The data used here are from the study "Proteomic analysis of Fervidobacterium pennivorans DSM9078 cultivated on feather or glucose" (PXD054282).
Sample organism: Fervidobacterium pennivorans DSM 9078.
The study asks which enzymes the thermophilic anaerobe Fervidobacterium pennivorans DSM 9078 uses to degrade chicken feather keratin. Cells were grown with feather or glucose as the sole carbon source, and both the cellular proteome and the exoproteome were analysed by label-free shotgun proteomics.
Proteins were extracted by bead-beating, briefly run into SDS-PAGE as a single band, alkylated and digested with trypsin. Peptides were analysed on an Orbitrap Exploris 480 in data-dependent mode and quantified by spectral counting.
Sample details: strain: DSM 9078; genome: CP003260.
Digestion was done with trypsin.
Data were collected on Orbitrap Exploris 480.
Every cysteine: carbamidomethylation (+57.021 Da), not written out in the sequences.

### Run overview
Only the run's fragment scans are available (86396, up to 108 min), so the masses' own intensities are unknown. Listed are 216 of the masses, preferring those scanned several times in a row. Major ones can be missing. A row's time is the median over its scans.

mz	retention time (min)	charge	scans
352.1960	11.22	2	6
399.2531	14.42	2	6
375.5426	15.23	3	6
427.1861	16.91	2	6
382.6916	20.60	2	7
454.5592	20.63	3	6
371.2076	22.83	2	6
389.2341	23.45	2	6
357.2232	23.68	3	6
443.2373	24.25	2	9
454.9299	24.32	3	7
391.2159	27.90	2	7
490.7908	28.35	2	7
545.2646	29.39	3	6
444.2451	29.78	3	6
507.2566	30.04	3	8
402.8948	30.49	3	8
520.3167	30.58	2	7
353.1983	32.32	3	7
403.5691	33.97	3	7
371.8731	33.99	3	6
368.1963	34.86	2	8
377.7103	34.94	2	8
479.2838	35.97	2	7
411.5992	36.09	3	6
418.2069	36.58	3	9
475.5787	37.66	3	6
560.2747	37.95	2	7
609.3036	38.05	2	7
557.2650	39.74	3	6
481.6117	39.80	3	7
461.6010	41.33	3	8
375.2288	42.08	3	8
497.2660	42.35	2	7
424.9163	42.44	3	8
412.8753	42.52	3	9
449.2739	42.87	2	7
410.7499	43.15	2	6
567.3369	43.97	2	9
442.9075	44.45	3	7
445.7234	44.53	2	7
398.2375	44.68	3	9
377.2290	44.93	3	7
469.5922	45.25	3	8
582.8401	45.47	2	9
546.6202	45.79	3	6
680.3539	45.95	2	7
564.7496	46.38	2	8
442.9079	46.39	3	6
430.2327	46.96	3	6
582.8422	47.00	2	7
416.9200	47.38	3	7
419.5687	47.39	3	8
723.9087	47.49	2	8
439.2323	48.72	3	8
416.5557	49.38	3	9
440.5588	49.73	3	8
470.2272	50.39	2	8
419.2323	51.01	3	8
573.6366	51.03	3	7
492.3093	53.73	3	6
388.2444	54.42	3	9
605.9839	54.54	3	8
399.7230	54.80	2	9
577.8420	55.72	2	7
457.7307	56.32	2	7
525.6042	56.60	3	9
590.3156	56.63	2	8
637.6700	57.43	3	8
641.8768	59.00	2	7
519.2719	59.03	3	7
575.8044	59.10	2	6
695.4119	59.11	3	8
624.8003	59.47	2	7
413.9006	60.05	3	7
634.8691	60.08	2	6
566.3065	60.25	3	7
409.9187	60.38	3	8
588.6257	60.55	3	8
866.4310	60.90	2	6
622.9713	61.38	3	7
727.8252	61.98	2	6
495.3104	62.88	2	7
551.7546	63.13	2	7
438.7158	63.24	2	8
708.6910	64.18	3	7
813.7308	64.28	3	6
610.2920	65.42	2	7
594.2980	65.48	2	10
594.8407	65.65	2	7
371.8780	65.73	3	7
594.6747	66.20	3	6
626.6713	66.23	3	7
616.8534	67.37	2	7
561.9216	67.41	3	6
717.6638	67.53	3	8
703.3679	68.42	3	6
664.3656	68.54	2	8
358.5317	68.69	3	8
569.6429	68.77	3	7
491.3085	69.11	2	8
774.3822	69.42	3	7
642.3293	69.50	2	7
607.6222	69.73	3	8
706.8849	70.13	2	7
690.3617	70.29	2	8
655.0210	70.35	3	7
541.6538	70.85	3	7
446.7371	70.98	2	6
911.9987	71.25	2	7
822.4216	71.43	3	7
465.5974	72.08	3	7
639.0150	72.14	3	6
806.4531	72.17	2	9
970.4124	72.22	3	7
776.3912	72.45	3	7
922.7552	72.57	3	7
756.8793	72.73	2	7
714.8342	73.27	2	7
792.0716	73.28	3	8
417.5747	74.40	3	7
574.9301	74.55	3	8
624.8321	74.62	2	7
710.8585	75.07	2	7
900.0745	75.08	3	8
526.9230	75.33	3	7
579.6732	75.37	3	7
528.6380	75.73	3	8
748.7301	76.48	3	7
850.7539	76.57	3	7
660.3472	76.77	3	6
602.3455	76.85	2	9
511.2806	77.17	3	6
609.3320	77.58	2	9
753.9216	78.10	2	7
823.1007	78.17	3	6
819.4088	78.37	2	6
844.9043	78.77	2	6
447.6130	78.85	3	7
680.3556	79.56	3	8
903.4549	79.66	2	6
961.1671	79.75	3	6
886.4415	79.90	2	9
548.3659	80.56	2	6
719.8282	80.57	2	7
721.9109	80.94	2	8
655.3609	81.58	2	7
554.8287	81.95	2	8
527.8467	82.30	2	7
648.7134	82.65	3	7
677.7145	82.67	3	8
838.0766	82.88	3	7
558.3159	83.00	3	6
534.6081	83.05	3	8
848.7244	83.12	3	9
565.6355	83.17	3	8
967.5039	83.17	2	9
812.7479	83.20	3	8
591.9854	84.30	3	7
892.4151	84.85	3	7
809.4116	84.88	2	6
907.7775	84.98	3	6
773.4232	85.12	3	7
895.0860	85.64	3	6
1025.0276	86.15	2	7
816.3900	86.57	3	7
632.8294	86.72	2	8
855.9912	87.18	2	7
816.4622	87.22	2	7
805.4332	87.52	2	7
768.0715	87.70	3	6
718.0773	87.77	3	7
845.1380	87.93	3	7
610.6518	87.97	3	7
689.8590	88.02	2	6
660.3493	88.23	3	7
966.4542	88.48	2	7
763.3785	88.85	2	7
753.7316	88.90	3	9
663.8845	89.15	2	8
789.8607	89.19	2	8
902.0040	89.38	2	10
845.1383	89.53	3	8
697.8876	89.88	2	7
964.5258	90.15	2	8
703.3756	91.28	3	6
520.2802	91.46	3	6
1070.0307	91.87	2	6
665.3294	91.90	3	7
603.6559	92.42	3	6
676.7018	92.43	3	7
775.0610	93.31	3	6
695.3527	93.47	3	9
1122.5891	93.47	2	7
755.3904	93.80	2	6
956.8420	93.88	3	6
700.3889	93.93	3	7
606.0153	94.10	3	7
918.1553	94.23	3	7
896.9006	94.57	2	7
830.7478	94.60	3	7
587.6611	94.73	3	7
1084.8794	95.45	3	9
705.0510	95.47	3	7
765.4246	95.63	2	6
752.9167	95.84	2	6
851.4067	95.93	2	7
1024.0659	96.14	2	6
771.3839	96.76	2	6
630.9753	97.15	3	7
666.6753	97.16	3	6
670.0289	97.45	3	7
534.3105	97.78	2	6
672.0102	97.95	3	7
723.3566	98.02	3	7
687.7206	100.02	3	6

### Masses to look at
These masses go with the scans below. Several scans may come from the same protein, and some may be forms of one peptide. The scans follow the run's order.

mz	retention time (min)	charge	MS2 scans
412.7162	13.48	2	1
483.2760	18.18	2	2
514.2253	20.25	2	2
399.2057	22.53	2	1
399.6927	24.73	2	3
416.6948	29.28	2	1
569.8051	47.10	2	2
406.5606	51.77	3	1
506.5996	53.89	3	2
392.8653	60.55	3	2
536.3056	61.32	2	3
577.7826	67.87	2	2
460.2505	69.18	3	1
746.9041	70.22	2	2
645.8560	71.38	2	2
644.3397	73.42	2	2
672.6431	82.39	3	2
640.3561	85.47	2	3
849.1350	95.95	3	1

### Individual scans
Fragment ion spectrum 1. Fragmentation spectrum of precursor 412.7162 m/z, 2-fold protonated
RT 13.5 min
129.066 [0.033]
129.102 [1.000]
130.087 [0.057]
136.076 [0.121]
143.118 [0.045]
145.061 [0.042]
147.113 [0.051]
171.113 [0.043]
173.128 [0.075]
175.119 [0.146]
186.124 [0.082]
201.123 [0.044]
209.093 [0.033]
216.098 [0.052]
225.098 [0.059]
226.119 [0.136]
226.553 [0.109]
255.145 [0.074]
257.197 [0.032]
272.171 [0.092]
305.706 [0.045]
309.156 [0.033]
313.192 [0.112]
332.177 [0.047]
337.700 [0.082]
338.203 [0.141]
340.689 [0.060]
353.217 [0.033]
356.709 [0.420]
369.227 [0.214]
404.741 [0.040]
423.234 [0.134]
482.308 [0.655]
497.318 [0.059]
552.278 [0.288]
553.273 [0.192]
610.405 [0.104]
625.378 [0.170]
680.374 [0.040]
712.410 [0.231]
Candidate sequences: {"SGKEFTR": "very strong"}
Interpreted peaks:
145.061 b2
175.119 y1
255.145 b3-H2O
332.177 y5-NH3++
340.689 y5++
423.234 y3
552.278 y4
680.374 y5
Apparently also in the isolation window: ISGAKPPR/2 at m/z 413.25, with b2 201.123, y2 272.171, y3 369.227, y4 497.318, y6 625.378, y7 712.410

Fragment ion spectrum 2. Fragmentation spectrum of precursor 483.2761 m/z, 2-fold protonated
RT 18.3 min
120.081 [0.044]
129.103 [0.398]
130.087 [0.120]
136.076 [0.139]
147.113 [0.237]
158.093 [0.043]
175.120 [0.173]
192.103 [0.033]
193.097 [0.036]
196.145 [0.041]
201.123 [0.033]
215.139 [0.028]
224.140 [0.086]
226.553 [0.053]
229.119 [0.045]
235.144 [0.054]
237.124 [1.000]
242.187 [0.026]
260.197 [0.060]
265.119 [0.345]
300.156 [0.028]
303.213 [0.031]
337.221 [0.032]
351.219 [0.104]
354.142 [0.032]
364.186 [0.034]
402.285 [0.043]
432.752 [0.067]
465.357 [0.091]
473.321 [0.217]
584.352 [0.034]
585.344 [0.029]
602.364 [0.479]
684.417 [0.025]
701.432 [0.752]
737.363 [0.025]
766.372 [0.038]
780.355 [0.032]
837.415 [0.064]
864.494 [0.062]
Candidate sequences: {"TYVEAVKR": "very strong"}
Interpreted peaks:
136.076 imm. Y
158.093 y1-NH3
175.120 y1
201.123 int. VE-CO
229.119 int. VE
237.124 a2
265.119 b2
300.156 int. VEA
303.213 y2
351.219 y6++
364.186 b3
402.285 y3
432.752 y7++
473.321 y4
584.352 y5-H2O
585.344 y5-NH3
602.364 y5
701.432 y6
864.494 y7

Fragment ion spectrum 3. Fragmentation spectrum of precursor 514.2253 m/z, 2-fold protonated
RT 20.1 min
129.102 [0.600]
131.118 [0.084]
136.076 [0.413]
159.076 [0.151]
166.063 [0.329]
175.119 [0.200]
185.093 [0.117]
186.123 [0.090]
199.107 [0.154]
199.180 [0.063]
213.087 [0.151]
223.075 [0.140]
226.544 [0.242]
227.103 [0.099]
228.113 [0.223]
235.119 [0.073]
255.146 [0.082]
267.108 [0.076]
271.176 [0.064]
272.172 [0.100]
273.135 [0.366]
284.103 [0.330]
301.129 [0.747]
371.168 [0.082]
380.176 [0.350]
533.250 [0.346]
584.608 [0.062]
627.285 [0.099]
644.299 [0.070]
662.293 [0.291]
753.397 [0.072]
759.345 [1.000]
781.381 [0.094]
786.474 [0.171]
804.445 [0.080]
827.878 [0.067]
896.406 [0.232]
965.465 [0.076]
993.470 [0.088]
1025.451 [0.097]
Candidate sequences: unassigned

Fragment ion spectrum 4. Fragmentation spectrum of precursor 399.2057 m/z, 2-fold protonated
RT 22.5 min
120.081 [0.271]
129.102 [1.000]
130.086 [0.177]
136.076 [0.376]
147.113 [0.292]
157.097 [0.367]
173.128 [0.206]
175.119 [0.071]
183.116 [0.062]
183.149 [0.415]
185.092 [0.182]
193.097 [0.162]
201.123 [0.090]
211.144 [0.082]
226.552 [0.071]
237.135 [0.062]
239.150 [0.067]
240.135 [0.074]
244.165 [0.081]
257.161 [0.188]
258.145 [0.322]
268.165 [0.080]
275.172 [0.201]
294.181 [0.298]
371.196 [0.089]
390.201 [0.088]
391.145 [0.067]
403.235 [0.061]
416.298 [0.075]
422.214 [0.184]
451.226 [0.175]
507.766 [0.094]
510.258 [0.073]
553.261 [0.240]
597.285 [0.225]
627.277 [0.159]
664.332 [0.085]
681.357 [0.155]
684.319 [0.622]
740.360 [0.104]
Candidate sequences: {"ISSSEFK": "very strong"}
Interpreted peaks:
120.081 imm. F
129.102 y1-H2O
130.086 y1-NH3
147.113 y1
173.128 a2
201.123 b2
294.181 y2
390.201 parent-H2O++
391.145 int. SSSE
510.258 y4
597.285 y5
684.319 y6

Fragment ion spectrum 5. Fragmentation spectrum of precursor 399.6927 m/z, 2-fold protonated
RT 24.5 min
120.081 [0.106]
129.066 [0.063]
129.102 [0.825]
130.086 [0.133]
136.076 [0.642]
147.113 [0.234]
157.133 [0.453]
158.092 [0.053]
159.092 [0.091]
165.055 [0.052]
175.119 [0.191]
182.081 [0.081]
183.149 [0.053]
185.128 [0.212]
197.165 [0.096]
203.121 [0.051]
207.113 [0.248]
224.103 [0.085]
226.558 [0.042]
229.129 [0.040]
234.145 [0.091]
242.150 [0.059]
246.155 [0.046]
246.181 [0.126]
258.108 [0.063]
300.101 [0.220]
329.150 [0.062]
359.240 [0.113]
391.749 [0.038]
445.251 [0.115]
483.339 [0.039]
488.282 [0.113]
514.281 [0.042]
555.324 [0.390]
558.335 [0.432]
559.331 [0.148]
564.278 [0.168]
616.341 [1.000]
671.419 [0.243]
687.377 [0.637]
Candidate sequences: {"AYGSWSK": "strong"}
Interpreted peaks:
129.102 y1-H2O
130.086 y1-NH3
136.076 imm. Y
147.113 y1
159.092 imm. W
207.113 a2
234.145 y2
564.278 y5

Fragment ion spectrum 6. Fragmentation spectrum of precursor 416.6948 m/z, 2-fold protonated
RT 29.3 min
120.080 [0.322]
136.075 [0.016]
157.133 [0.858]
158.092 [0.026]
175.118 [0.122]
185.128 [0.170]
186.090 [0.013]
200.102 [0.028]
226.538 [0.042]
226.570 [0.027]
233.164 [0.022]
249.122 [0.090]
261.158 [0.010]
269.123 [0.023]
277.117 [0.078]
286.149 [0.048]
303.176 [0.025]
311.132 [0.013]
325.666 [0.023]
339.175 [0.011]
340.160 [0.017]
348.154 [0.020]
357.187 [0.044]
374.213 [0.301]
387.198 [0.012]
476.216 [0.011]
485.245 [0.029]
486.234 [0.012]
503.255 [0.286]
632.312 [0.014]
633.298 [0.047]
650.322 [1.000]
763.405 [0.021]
Candidate sequences: no confident match

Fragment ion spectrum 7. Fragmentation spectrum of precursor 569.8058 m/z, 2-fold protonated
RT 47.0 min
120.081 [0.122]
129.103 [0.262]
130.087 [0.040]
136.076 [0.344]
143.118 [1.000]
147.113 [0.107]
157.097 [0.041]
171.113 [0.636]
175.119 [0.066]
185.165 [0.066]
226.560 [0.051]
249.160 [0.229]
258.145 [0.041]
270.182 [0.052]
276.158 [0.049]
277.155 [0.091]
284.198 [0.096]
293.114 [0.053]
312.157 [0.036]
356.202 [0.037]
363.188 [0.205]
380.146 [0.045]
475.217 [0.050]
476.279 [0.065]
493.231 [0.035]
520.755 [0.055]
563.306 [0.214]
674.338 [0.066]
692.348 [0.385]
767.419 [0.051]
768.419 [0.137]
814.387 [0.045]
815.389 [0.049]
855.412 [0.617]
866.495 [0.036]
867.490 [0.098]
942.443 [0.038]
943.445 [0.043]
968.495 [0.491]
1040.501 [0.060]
Candidate sequences: {"AVLYESLSEK": "very strong"}
Interpreted peaks:
129.103 y1-H2O
130.087 y1-NH3
136.076 imm. Y
143.118 a2
147.113 y1
171.113 b2
249.160 int. LY-CO
258.145 y2-H2O
276.158 y2
277.155 int. LY
284.198 b3
293.114 int. YE
363.188 y3
380.146 int. YES
493.231 int. LYES
563.306 y5
674.338 y6-H2O
692.348 y6
855.412 y7
968.495 y8

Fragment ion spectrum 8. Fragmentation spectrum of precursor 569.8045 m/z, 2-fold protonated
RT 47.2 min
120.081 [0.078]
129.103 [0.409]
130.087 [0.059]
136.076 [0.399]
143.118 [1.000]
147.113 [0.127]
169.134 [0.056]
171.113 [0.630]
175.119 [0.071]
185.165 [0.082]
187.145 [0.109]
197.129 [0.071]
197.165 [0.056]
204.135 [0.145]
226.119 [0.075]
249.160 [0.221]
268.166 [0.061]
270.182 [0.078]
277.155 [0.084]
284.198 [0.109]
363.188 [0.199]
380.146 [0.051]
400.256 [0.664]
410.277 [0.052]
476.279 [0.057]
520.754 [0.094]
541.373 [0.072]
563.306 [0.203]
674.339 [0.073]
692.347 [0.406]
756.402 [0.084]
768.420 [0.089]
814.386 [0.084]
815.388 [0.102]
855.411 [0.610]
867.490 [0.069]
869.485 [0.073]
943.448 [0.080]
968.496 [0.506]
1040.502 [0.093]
The same precursor as scan 7 and at about the same time. Shared peaks include scan 7's b2, b3, y1, y3, y5, y6, y7 and y8.
Candidate sequences: {"AVLYESLSEK": "very strong"}
Interpreted peaks:
129.103 y1-H2O
130.087 y1-NH3
136.076 imm. Y
143.118 a2
147.113 y1
171.113 b2
249.160 int. LY-CO
277.155 int. LY
284.198 b3
363.188 y3
380.146 int. YES
563.306 y5
674.339 y6-H2O
692.347 y6
855.411 y7
968.496 y8

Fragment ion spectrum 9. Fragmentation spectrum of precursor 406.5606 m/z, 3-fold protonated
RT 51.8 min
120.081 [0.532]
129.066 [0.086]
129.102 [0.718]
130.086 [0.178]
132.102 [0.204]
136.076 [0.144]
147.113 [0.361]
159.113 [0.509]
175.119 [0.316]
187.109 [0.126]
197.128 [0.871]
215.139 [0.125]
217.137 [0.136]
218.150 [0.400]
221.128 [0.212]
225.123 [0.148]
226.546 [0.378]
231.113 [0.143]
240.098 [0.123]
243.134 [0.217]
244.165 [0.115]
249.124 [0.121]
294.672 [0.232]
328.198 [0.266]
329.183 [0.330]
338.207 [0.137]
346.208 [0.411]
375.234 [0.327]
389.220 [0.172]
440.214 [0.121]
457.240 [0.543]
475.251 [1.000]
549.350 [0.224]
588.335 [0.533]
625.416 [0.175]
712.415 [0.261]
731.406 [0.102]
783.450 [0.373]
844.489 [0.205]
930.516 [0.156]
Candidate sequences: {"VSTFAYFVKR": "very strong"}
Interpreted peaks:
120.081 imm. F
136.076 imm. Y
159.113 a2
175.119 y1
187.109 b2
549.350 y4
712.415 y5
783.450 y6
930.516 y7

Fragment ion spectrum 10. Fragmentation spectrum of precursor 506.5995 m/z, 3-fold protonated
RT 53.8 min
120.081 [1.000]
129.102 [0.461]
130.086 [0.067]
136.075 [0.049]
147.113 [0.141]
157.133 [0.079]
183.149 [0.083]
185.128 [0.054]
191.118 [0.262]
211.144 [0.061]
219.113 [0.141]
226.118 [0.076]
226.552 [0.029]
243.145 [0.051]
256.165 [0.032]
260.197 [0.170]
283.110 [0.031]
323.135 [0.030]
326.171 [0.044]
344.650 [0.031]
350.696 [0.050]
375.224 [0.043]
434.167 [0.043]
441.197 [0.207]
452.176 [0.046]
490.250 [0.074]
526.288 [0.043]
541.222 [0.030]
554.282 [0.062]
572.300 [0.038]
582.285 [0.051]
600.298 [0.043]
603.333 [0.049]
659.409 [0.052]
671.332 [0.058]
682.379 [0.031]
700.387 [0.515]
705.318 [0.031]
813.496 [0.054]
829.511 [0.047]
Candidate sequences: {"FAEDNKIPIDDLK": "very strong"}
Interpreted peaks:
120.081 imm. F
129.102 y1-H2O
130.086 y1-NH3
147.113 y1
183.149 int. IP-CO
191.118 a2
211.144 int. IP
219.113 b2
243.145 int. NK
260.197 y2
326.171 int. PID
344.650 b6-NH3++
350.696 y6++
375.224 y3
441.197 int. PIDD
490.250 y4
554.282 int. PIDDL
603.333 y5
682.379 y6-H2O
700.387 y6
705.318 b6

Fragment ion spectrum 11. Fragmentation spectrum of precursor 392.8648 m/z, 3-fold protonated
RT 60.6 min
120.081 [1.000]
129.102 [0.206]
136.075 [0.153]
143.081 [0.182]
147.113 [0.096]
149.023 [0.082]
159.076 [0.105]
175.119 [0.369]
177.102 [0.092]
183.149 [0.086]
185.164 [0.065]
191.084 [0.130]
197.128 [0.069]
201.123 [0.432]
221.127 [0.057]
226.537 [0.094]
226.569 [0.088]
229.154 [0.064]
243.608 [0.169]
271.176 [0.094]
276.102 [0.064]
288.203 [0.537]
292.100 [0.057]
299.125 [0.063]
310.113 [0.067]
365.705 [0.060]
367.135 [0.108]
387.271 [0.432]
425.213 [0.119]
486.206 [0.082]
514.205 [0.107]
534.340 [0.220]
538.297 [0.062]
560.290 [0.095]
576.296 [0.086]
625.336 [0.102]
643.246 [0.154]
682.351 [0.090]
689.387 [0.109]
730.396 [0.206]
Candidate sequences: {"GDHGFEFVLR": "very strong"}
Interpreted peaks:
120.081 imm. F
175.119 y1
271.176 y2-NH3
288.203 y2
292.100 b3-H2O
310.113 b3
367.135 b4
387.271 y3
486.206 a5
514.205 b5
534.340 y4
643.246 b6

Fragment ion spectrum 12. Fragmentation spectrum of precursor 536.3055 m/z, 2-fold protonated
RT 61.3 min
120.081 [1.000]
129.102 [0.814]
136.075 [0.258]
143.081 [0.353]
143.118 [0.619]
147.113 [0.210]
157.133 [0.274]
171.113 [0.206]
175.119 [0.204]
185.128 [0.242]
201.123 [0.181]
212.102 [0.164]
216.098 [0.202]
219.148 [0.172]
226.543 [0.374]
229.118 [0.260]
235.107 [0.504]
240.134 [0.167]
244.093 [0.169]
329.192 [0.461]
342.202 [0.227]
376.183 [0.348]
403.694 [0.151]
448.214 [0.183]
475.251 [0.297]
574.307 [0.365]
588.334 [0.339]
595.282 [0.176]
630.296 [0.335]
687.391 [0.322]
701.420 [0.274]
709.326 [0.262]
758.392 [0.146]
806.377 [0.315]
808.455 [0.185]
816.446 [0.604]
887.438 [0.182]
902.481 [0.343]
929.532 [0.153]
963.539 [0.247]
Candidate sequences: {"AAIDILVNDK": "very strong"}
Interpreted peaks:
129.102 y1-H2O
143.081 b2
147.113 y1
342.202 int. IDI
376.183 y3
475.251 y4
588.334 y5
701.420 y6
816.446 y7
929.532 y8
Apparently also in the isolation window: MKLIESVPNFSEGR/3 at m/z 536.28, with y1 175.119, y4 448.214, y5 595.282, y6 709.326, y7 806.377

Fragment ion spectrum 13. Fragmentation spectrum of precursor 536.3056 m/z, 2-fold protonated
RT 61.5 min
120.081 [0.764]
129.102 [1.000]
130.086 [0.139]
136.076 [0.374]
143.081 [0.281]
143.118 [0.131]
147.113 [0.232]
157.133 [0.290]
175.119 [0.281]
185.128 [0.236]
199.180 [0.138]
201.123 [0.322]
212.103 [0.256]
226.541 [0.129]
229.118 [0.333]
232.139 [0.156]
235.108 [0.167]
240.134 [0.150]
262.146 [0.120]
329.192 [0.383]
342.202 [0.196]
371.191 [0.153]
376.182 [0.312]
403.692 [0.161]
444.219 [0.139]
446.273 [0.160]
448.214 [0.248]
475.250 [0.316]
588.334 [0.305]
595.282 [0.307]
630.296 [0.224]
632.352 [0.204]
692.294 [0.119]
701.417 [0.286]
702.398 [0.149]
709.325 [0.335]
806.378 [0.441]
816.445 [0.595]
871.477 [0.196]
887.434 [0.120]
Same precursor as scan 12 and at about the same time. Shared peaks include scan 12's b2, y1, y3, y4, y5, y6 and y7.
Candidate sequences: {"AAIDILVNDK": "very strong"}
Interpreted peaks:
129.102 y1-H2O
130.086 y1-NH3
143.081 b2
147.113 y1
342.202 int. IDI
371.191 b4
376.182 y3
475.250 y4
588.334 y5
701.417 y6
816.445 y7
Apparently also in the isolation window: MKLIESVPNFSEGR/3 at m/z 536.28, with y1 175.119, y2 232.139, y4 448.214, y5 595.282, y6 709.325, y7 806.378

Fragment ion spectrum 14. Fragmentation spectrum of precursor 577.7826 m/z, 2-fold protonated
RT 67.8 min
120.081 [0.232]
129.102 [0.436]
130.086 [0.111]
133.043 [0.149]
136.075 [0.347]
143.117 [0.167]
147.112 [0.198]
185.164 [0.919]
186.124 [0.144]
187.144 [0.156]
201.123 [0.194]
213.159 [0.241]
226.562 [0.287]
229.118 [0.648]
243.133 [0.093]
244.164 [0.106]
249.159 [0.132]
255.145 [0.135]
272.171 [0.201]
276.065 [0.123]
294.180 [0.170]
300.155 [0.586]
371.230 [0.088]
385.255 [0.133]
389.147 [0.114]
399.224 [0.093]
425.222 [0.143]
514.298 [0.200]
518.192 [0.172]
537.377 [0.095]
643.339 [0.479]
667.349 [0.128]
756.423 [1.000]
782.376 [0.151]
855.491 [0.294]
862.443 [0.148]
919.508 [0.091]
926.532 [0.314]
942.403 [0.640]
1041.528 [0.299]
Candidate sequences: {"IVCDLEMFK": "very strong"}
Interpreted peaks:
120.081 imm. F
129.102 y1-H2O
130.086 y1-NH3
133.043 imm. C(cam)
147.112 y1
185.164 a2
213.159 b2
294.180 y2
389.147 int. CDL
425.222 y3
518.192 int. CDLE
667.349 y5
782.376 y6
942.403 y7
Apparently also in the isolation window: LDAVLEEIPR/2 at m/z 577.82, with b2 229.118, y2 272.171, b3 300.155, y3 385.255, b4 399.224, y4 514.298, y5 643.339, y6 756.423, y7 855.491, y8 926.532

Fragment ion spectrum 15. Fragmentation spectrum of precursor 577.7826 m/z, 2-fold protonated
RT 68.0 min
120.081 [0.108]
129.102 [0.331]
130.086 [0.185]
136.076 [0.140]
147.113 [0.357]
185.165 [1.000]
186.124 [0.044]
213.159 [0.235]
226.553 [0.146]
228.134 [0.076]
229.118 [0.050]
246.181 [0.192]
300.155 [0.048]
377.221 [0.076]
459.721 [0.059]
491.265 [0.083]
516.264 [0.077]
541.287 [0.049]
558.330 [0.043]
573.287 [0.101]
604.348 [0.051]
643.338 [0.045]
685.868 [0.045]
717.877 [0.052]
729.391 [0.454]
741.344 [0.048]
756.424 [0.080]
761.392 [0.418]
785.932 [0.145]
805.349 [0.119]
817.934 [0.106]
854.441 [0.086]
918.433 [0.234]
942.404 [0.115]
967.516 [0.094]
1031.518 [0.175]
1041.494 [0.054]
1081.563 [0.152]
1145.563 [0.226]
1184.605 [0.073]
Same precursor as scan 14 and at about the same time. Recurring here: that scan's b2, y1 and y7.
Candidate sequences: {"IVCDLEMFK": "strong"}
Interpreted peaks:
120.081 imm. F
129.102 y1-H2O
130.086 y1-NH3
147.113 y1
185.165 a2
213.159 b2
942.404 y7
1041.494 y8

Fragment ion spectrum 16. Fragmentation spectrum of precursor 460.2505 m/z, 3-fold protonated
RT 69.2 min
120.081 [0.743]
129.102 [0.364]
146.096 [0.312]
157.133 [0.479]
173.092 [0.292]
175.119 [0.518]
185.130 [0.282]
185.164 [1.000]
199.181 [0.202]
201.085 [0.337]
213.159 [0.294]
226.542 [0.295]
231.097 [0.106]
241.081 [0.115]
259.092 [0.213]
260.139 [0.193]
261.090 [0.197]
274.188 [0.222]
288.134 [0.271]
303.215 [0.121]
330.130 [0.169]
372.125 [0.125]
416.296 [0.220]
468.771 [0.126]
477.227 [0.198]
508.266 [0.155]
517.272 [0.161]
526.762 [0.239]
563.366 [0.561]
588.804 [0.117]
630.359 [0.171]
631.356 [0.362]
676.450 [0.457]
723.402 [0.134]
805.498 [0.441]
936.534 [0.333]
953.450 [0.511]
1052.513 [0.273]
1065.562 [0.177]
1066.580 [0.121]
Candidate sequences: {"LAEEMEIFLKR": "very strong"}
Interpreted peaks:
120.081 imm. F
157.133 a2
175.119 y1
185.130 b2
303.215 y2
330.130 int. AEE
416.296 y3
468.771 y7++
563.366 y4
588.804 y9-H2O++
676.450 y5
805.498 y6
936.534 y7

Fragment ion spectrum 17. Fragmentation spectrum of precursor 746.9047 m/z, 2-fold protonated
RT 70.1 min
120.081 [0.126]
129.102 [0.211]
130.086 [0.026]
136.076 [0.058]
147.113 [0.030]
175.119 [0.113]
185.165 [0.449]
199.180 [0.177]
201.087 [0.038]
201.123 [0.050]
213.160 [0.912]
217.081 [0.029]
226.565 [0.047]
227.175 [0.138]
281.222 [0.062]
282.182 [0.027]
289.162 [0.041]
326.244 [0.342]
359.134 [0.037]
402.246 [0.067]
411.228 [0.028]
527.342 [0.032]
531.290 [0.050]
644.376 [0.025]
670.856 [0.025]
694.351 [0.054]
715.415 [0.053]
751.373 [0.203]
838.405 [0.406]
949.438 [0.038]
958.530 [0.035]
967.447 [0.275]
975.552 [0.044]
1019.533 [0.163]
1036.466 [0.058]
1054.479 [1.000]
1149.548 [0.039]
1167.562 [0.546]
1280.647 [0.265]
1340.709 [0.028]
Candidate sequences: {"VLLLSESGYEINR": "very strong"}
Interpreted peaks:
136.076 imm. Y
175.119 y1
185.165 a2
199.180 int. LL-CO
201.123 int. LS
213.160 b2
217.081 int. SE
227.175 int. LL
289.162 y2
326.244 b3
402.246 y3
531.290 y4
694.351 y5
751.373 y6
838.405 y7
949.438 y8-H2O
967.447 y8
1036.466 y9-H2O
1054.479 y9
1149.548 y10-H2O
1167.562 y10
1280.647 y11

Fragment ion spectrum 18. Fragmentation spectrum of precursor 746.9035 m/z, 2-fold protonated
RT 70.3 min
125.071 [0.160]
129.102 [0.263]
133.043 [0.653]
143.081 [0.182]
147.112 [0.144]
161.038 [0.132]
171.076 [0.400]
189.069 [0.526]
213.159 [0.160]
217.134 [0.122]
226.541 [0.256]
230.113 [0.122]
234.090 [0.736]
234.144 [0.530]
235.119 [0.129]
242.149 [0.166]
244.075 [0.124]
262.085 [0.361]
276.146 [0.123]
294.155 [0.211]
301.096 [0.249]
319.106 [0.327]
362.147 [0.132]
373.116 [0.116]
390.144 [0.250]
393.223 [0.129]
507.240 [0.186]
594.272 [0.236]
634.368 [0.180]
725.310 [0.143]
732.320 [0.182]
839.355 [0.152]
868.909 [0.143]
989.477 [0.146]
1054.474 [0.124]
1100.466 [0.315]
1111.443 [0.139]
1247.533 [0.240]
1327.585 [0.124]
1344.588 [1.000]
Candidate sequences: {"VLLLSESGYEINR": "weak"}
Interpreted peaks:
213.159 b2
1054.474 y9
Apparently also in the isolation window: CTGALVGVHPFGGFNMSGTDSK/3 at m/z 747.01, with y1 147.112, y2 234.144, b2 262.085, b3 319.106, b4 390.144, y5 507.240, y6 594.272, y7 725.310, y8 839.355, y11 1100.466, y12 1247.533, y13 1344.588

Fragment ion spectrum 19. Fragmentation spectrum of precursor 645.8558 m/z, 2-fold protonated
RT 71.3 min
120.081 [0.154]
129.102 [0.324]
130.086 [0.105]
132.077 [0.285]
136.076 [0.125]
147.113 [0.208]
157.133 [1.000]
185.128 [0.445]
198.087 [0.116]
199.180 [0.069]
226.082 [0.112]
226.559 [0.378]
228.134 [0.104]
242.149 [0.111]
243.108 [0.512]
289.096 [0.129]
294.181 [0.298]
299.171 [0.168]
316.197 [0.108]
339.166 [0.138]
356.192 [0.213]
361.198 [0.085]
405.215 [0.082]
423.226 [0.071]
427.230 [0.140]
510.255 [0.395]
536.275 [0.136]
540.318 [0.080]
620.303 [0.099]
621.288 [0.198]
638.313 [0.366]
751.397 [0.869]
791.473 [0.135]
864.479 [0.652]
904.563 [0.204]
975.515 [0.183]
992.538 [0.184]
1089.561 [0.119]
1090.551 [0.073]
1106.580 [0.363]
Candidate sequences: {"ALNQLLQSEFK": "very strong"}
Interpreted peaks:
120.081 imm. F
129.102 y1-H2O
130.086 y1-NH3
147.113 y1
157.133 a2
185.128 b2
228.134 int. LN
242.149 int. QL
243.108 int. NQ
294.181 y2
299.171 b3
356.192 int. LNQ
405.215 y3-H2O
423.226 y3
427.230 b4
510.255 y4
540.318 b5
620.303 y5-H2O
621.288 y5-NH3
638.313 y5
751.397 y6
864.479 y7
975.515 y8-NH3
992.538 y8
1089.561 y9-NH3
1106.580 y9

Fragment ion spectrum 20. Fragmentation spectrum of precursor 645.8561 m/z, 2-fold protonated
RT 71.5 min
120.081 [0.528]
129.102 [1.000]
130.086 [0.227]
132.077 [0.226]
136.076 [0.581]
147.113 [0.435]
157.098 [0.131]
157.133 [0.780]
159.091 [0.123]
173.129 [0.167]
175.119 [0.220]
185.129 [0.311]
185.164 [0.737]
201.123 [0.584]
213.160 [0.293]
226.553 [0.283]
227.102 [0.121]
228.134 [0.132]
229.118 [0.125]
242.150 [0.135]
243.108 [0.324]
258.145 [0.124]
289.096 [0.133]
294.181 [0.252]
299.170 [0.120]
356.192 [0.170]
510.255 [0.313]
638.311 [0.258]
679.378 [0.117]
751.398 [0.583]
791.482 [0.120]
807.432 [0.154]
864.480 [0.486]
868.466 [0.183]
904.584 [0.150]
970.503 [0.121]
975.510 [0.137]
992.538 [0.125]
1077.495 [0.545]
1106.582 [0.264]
Same precursor as scan 19 and at about the same time. The peaks in common include scan 19's y1, y2, y4, y5, y6, y7, y8 and y9.
Candidate sequences: {"ALNQLLQSEFK": "very strong"}
Interpreted peaks:
120.081 imm. F
129.102 y1-H2O
130.086 y1-NH3
147.113 y1
157.133 a2
185.129 b2
228.134 int. LN
242.150 int. QL
243.108 int. NQ
294.181 y2
299.170 b3
356.192 int. LNQ
510.255 y4
638.311 y5
751.398 y6
864.480 y7
975.510 y8-NH3
992.538 y8
1106.582 y9

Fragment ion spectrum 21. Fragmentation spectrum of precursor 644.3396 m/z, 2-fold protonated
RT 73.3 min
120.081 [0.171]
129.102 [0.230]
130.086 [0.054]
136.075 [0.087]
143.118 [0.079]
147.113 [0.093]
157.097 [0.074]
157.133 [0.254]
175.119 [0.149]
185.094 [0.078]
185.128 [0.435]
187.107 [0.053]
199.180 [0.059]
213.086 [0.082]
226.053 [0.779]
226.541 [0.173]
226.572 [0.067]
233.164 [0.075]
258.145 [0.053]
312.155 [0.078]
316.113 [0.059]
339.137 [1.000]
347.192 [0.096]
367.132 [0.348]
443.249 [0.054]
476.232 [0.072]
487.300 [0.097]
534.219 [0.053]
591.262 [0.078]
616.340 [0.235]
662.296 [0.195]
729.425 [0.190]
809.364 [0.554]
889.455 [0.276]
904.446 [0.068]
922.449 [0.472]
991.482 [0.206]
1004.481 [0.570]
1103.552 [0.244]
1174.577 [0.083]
Candidate sequences: {"LAVDCIEQALR": "very strong"}
Interpreted peaks:
157.133 a2
175.119 y1
185.128 b2
487.300 y4
616.340 y5
729.425 y6
889.455 y7
1004.481 y8
1103.552 y9
1174.577 y10

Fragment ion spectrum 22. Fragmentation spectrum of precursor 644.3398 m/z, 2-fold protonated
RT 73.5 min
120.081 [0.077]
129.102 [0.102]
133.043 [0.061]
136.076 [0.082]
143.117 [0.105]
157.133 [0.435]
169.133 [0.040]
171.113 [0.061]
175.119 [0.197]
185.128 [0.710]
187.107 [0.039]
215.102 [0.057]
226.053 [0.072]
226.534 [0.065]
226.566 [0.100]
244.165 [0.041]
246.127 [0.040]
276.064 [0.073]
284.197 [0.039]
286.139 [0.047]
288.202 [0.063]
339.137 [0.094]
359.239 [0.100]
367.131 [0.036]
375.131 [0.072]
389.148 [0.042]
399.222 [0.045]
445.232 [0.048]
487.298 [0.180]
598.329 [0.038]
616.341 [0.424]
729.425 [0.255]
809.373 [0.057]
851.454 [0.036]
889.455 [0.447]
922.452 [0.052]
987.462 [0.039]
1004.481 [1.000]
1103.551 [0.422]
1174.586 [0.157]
The same precursor as scan 21 and at about the same time. Shared peaks include that scan's y1, y4, y5, y6, y7, y8, y9 and y10.
Candidate sequences: {"LAVDCIEQALR": "very strong"}
Interpreted peaks:
133.043 imm. C(cam)
143.117 int. AV-CO
157.133 a2
171.113 int. AV
175.119 y1
185.128 b2
187.107 int. VD-CO
215.102 int. VD
276.064 int. DC
284.197 b3
286.139 int. AVD
288.202 y2
359.239 y3
375.131 int. VDC
389.148 int. DCI
399.222 b4
445.232 y7++
487.298 y4
598.329 y5-H2O
616.341 y5
729.425 y6
889.455 y7
987.462 y8-NH3
1004.481 y8
1103.551 y9
1174.586 y10

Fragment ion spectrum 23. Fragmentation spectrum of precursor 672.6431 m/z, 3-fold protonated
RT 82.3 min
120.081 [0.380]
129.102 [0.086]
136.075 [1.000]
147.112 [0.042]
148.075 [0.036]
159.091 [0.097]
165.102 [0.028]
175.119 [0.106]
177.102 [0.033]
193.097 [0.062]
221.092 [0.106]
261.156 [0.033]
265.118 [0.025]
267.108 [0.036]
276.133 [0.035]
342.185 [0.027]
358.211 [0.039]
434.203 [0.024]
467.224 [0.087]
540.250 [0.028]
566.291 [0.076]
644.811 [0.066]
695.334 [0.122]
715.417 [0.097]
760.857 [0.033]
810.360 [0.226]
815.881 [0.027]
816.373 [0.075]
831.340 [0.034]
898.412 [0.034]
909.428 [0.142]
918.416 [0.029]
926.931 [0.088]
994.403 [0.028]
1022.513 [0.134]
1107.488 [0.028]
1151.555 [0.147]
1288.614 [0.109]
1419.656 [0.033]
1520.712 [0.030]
Candidate sequences: {"YGFQTMHELVDEVYER": "very strong"}
Interpreted peaks:
120.081 imm. F
136.075 imm. Y
175.119 y1
193.097 a2
221.092 b2
267.108 int. HE
276.133 int. FQ
434.203 int. GFQT
467.224 y3
566.291 y4
644.811 y10++
695.334 y5
760.857 y12++
810.360 y6
815.881 y13-H2O++
816.373 y13-NH3++
898.412 y14++
909.428 y7
918.416 y15-NH3++
926.931 y15++
994.403 b8
1022.513 y8
1107.488 b9
1151.555 y9
1288.614 y10
1419.656 y11
1520.712 y12

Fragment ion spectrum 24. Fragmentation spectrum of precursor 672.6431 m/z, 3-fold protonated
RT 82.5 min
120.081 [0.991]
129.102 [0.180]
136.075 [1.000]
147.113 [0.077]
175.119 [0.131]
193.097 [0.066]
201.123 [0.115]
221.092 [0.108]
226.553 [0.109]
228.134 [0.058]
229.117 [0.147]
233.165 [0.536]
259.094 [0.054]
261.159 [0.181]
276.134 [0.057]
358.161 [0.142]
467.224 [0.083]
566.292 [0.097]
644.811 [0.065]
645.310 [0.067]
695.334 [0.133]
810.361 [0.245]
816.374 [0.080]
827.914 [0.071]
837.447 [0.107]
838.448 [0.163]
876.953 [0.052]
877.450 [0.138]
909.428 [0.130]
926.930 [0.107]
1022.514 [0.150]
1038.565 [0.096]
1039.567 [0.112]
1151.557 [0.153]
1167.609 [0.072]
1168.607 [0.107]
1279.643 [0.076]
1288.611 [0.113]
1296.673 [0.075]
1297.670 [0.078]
The same precursor as scan 23 and at about the same time. The peaks in common include that scan's y5, y6, y7, y8, y9, y10, y10++ and y15++.
Candidate sequences: {"YGFQTMHELVDEVYER": "very strong"}
Interpreted peaks:
120.081 imm. F
136.075 imm. Y
175.119 y1
193.097 a2
201.123 int. EV-CO
221.092 b2
229.117 int. EV
276.134 int. FQ
467.224 y3
566.292 y4
644.811 y10++
645.310 y10++ 13C
695.334 y5
810.361 y6
816.374 y13-NH3++
909.428 y7
926.930 y15++
1022.514 y8
1151.557 y9
1288.611 y10

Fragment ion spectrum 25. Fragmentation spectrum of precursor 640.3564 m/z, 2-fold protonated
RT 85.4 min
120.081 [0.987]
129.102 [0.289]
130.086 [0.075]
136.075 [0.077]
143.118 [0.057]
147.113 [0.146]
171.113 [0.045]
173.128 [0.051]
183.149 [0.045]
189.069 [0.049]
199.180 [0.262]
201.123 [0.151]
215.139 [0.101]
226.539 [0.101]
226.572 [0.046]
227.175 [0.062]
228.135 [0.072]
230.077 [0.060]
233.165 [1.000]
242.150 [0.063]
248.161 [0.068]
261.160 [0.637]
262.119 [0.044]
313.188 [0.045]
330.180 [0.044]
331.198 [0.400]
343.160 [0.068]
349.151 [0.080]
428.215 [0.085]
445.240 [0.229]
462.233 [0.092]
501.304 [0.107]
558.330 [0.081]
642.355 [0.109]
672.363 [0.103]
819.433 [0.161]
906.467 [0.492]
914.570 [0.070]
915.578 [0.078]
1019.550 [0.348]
Candidate sequences: {"FLISFNINPSK": "very strong"}
Interpreted peaks:
120.081 imm. F
129.102 y1-H2O
130.086 y1-NH3
147.113 y1
173.128 int. IS-CO
199.180 int. LI-CO
201.123 int. IS
227.175 int. LI
228.135 int. NI
233.165 a2
261.160 b2
262.119 int. FN
313.188 y3-H2O
331.198 y3
349.151 int. SFN
428.215 y4-NH3
445.240 y4
462.233 int. ISFN
558.330 y5
672.363 y6
819.433 y7
906.467 y8
1019.550 y9

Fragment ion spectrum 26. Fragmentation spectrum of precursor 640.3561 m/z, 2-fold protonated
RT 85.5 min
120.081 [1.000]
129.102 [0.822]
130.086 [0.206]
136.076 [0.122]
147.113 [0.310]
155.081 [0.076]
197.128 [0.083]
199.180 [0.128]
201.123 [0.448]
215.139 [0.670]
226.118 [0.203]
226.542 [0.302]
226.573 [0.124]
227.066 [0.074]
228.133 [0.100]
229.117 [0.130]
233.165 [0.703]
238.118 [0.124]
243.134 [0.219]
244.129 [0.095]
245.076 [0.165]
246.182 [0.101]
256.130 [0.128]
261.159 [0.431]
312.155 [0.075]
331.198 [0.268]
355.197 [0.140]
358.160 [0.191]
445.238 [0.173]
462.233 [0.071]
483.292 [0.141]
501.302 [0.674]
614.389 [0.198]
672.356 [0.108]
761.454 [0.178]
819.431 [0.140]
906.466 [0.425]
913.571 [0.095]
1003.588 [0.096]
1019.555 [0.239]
Same precursor as scan 25 and at about the same time. Shared peaks include scan 25's b2, y1, y3, y4, y6, y7, y8 and y9.
Candidate sequences: {"FLISFNINPSK": "very strong"}
Interpreted peaks:
120.081 imm. F
129.102 y1-H2O
130.086 y1-NH3
147.113 y1
201.123 int. IS
228.133 int. NI
233.165 a2
261.159 b2
331.198 y3
445.238 y4
462.233 int. ISFN
672.356 y6
819.431 y7
906.466 y8
1019.555 y9

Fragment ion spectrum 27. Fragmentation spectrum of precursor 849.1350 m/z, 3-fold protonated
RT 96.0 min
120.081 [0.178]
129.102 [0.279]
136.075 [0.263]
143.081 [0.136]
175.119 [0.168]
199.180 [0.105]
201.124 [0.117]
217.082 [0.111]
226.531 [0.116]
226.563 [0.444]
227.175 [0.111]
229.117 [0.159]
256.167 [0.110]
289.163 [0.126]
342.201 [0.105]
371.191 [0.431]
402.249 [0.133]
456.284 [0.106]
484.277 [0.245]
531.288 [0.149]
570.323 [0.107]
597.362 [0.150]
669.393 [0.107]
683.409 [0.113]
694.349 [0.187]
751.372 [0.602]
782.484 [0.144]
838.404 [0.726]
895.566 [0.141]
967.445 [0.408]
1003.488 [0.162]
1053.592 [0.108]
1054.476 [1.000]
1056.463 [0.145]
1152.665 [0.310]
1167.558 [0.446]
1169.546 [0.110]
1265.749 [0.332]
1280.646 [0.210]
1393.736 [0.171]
Against scan 17, this peptide measures about 1052.59 Da heavier. Shared peaks include scan 17's y4, y5, y6, y7, y8, y9, y10 and y11. Moved by the same mass: scan 17's b2 to 1265.749 (b12 here).
Candidate sequences: {"AAIDILVNDKVLLLSESGYEINR": "very strong"}
Interpreted peaks:
136.075 imm. Y
143.081 b2
175.119 y1
199.180 int. IL-CO
201.124 int. LS
217.082 int. SE
227.175 int. IL
229.117 int. ID
256.167 b3
289.163 y2
342.201 int. IDI
371.191 b4
402.249 y3
456.284 a5
484.277 b5
531.288 y4
597.362 b6
694.349 y5
751.372 y6
838.404 y7
967.445 y8
1053.592 b10
1054.476 y9
1152.665 b11
1167.558 y10
1265.749 b12
1280.646 y11
1393.736 y12

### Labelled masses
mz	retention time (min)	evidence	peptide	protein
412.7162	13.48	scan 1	SGKEFTR	NYN domain-containing protein (H9UET6)
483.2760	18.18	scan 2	TYVEAVKR	NYN domain-containing protein (H9UET6)
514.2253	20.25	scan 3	no label	-
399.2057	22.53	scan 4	ISSSEFK	NYN domain-containing protein (H9UET6)
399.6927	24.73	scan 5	AYGSWSK	NYN domain-containing protein (H9UET6)
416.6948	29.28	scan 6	no label	-
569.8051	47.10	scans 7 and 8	AVLYESLSEK	NYN domain-containing protein (H9UET6)
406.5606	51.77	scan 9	VSTFAYFVKR	NYN domain-containing protein (H9UET6)
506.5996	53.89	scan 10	FAEDNKIPIDDLK	NYN domain-containing protein (H9UET6)
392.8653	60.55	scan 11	GDHGFEFVLR	Esterase/lipase (H9UCR5)
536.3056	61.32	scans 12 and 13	AAIDILVNDK	NYN domain-containing protein (H9UET6)
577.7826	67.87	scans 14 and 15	IVCDLEMFK	NYN domain-containing protein (H9UET6)
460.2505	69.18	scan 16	LAEEMEIFLKR	NYN domain-containing protein (H9UET6)
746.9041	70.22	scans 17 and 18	VLLLSESGYEINR	NYN domain-containing protein (H9UET6)
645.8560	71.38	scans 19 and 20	ALNQLLQSEFK	NYN domain-containing protein (H9UET6)
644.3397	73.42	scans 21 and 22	LAVDCIEQALR	NYN domain-containing protein (H9UET6)
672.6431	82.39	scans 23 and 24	YGFQTMHELVDEVYER	NYN domain-containing protein (H9UET6)
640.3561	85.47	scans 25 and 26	FLISFNINPSK	NYN domain-containing protein (H9UET6)
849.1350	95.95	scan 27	AAIDILVNDKVLLLSESGYEINR	NYN domain-containing protein (H9UET6)

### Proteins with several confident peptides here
- Scans 1, 2, 4, 5, 7, 8, 9, 10, 12, 13, 14, 15, 16, 17, 19, 20, 21, 22, 23, 24, 25, 26 and 27: 16 peptides of NYN domain-containing protein (Ferpe_1981, H9UET6). These scans cover residues 43-49, 83-93, 162-179, 185-211, 229-238, 243-278, 315-340 and 361-379 of its 431 residues. Scan 18 may belong here too.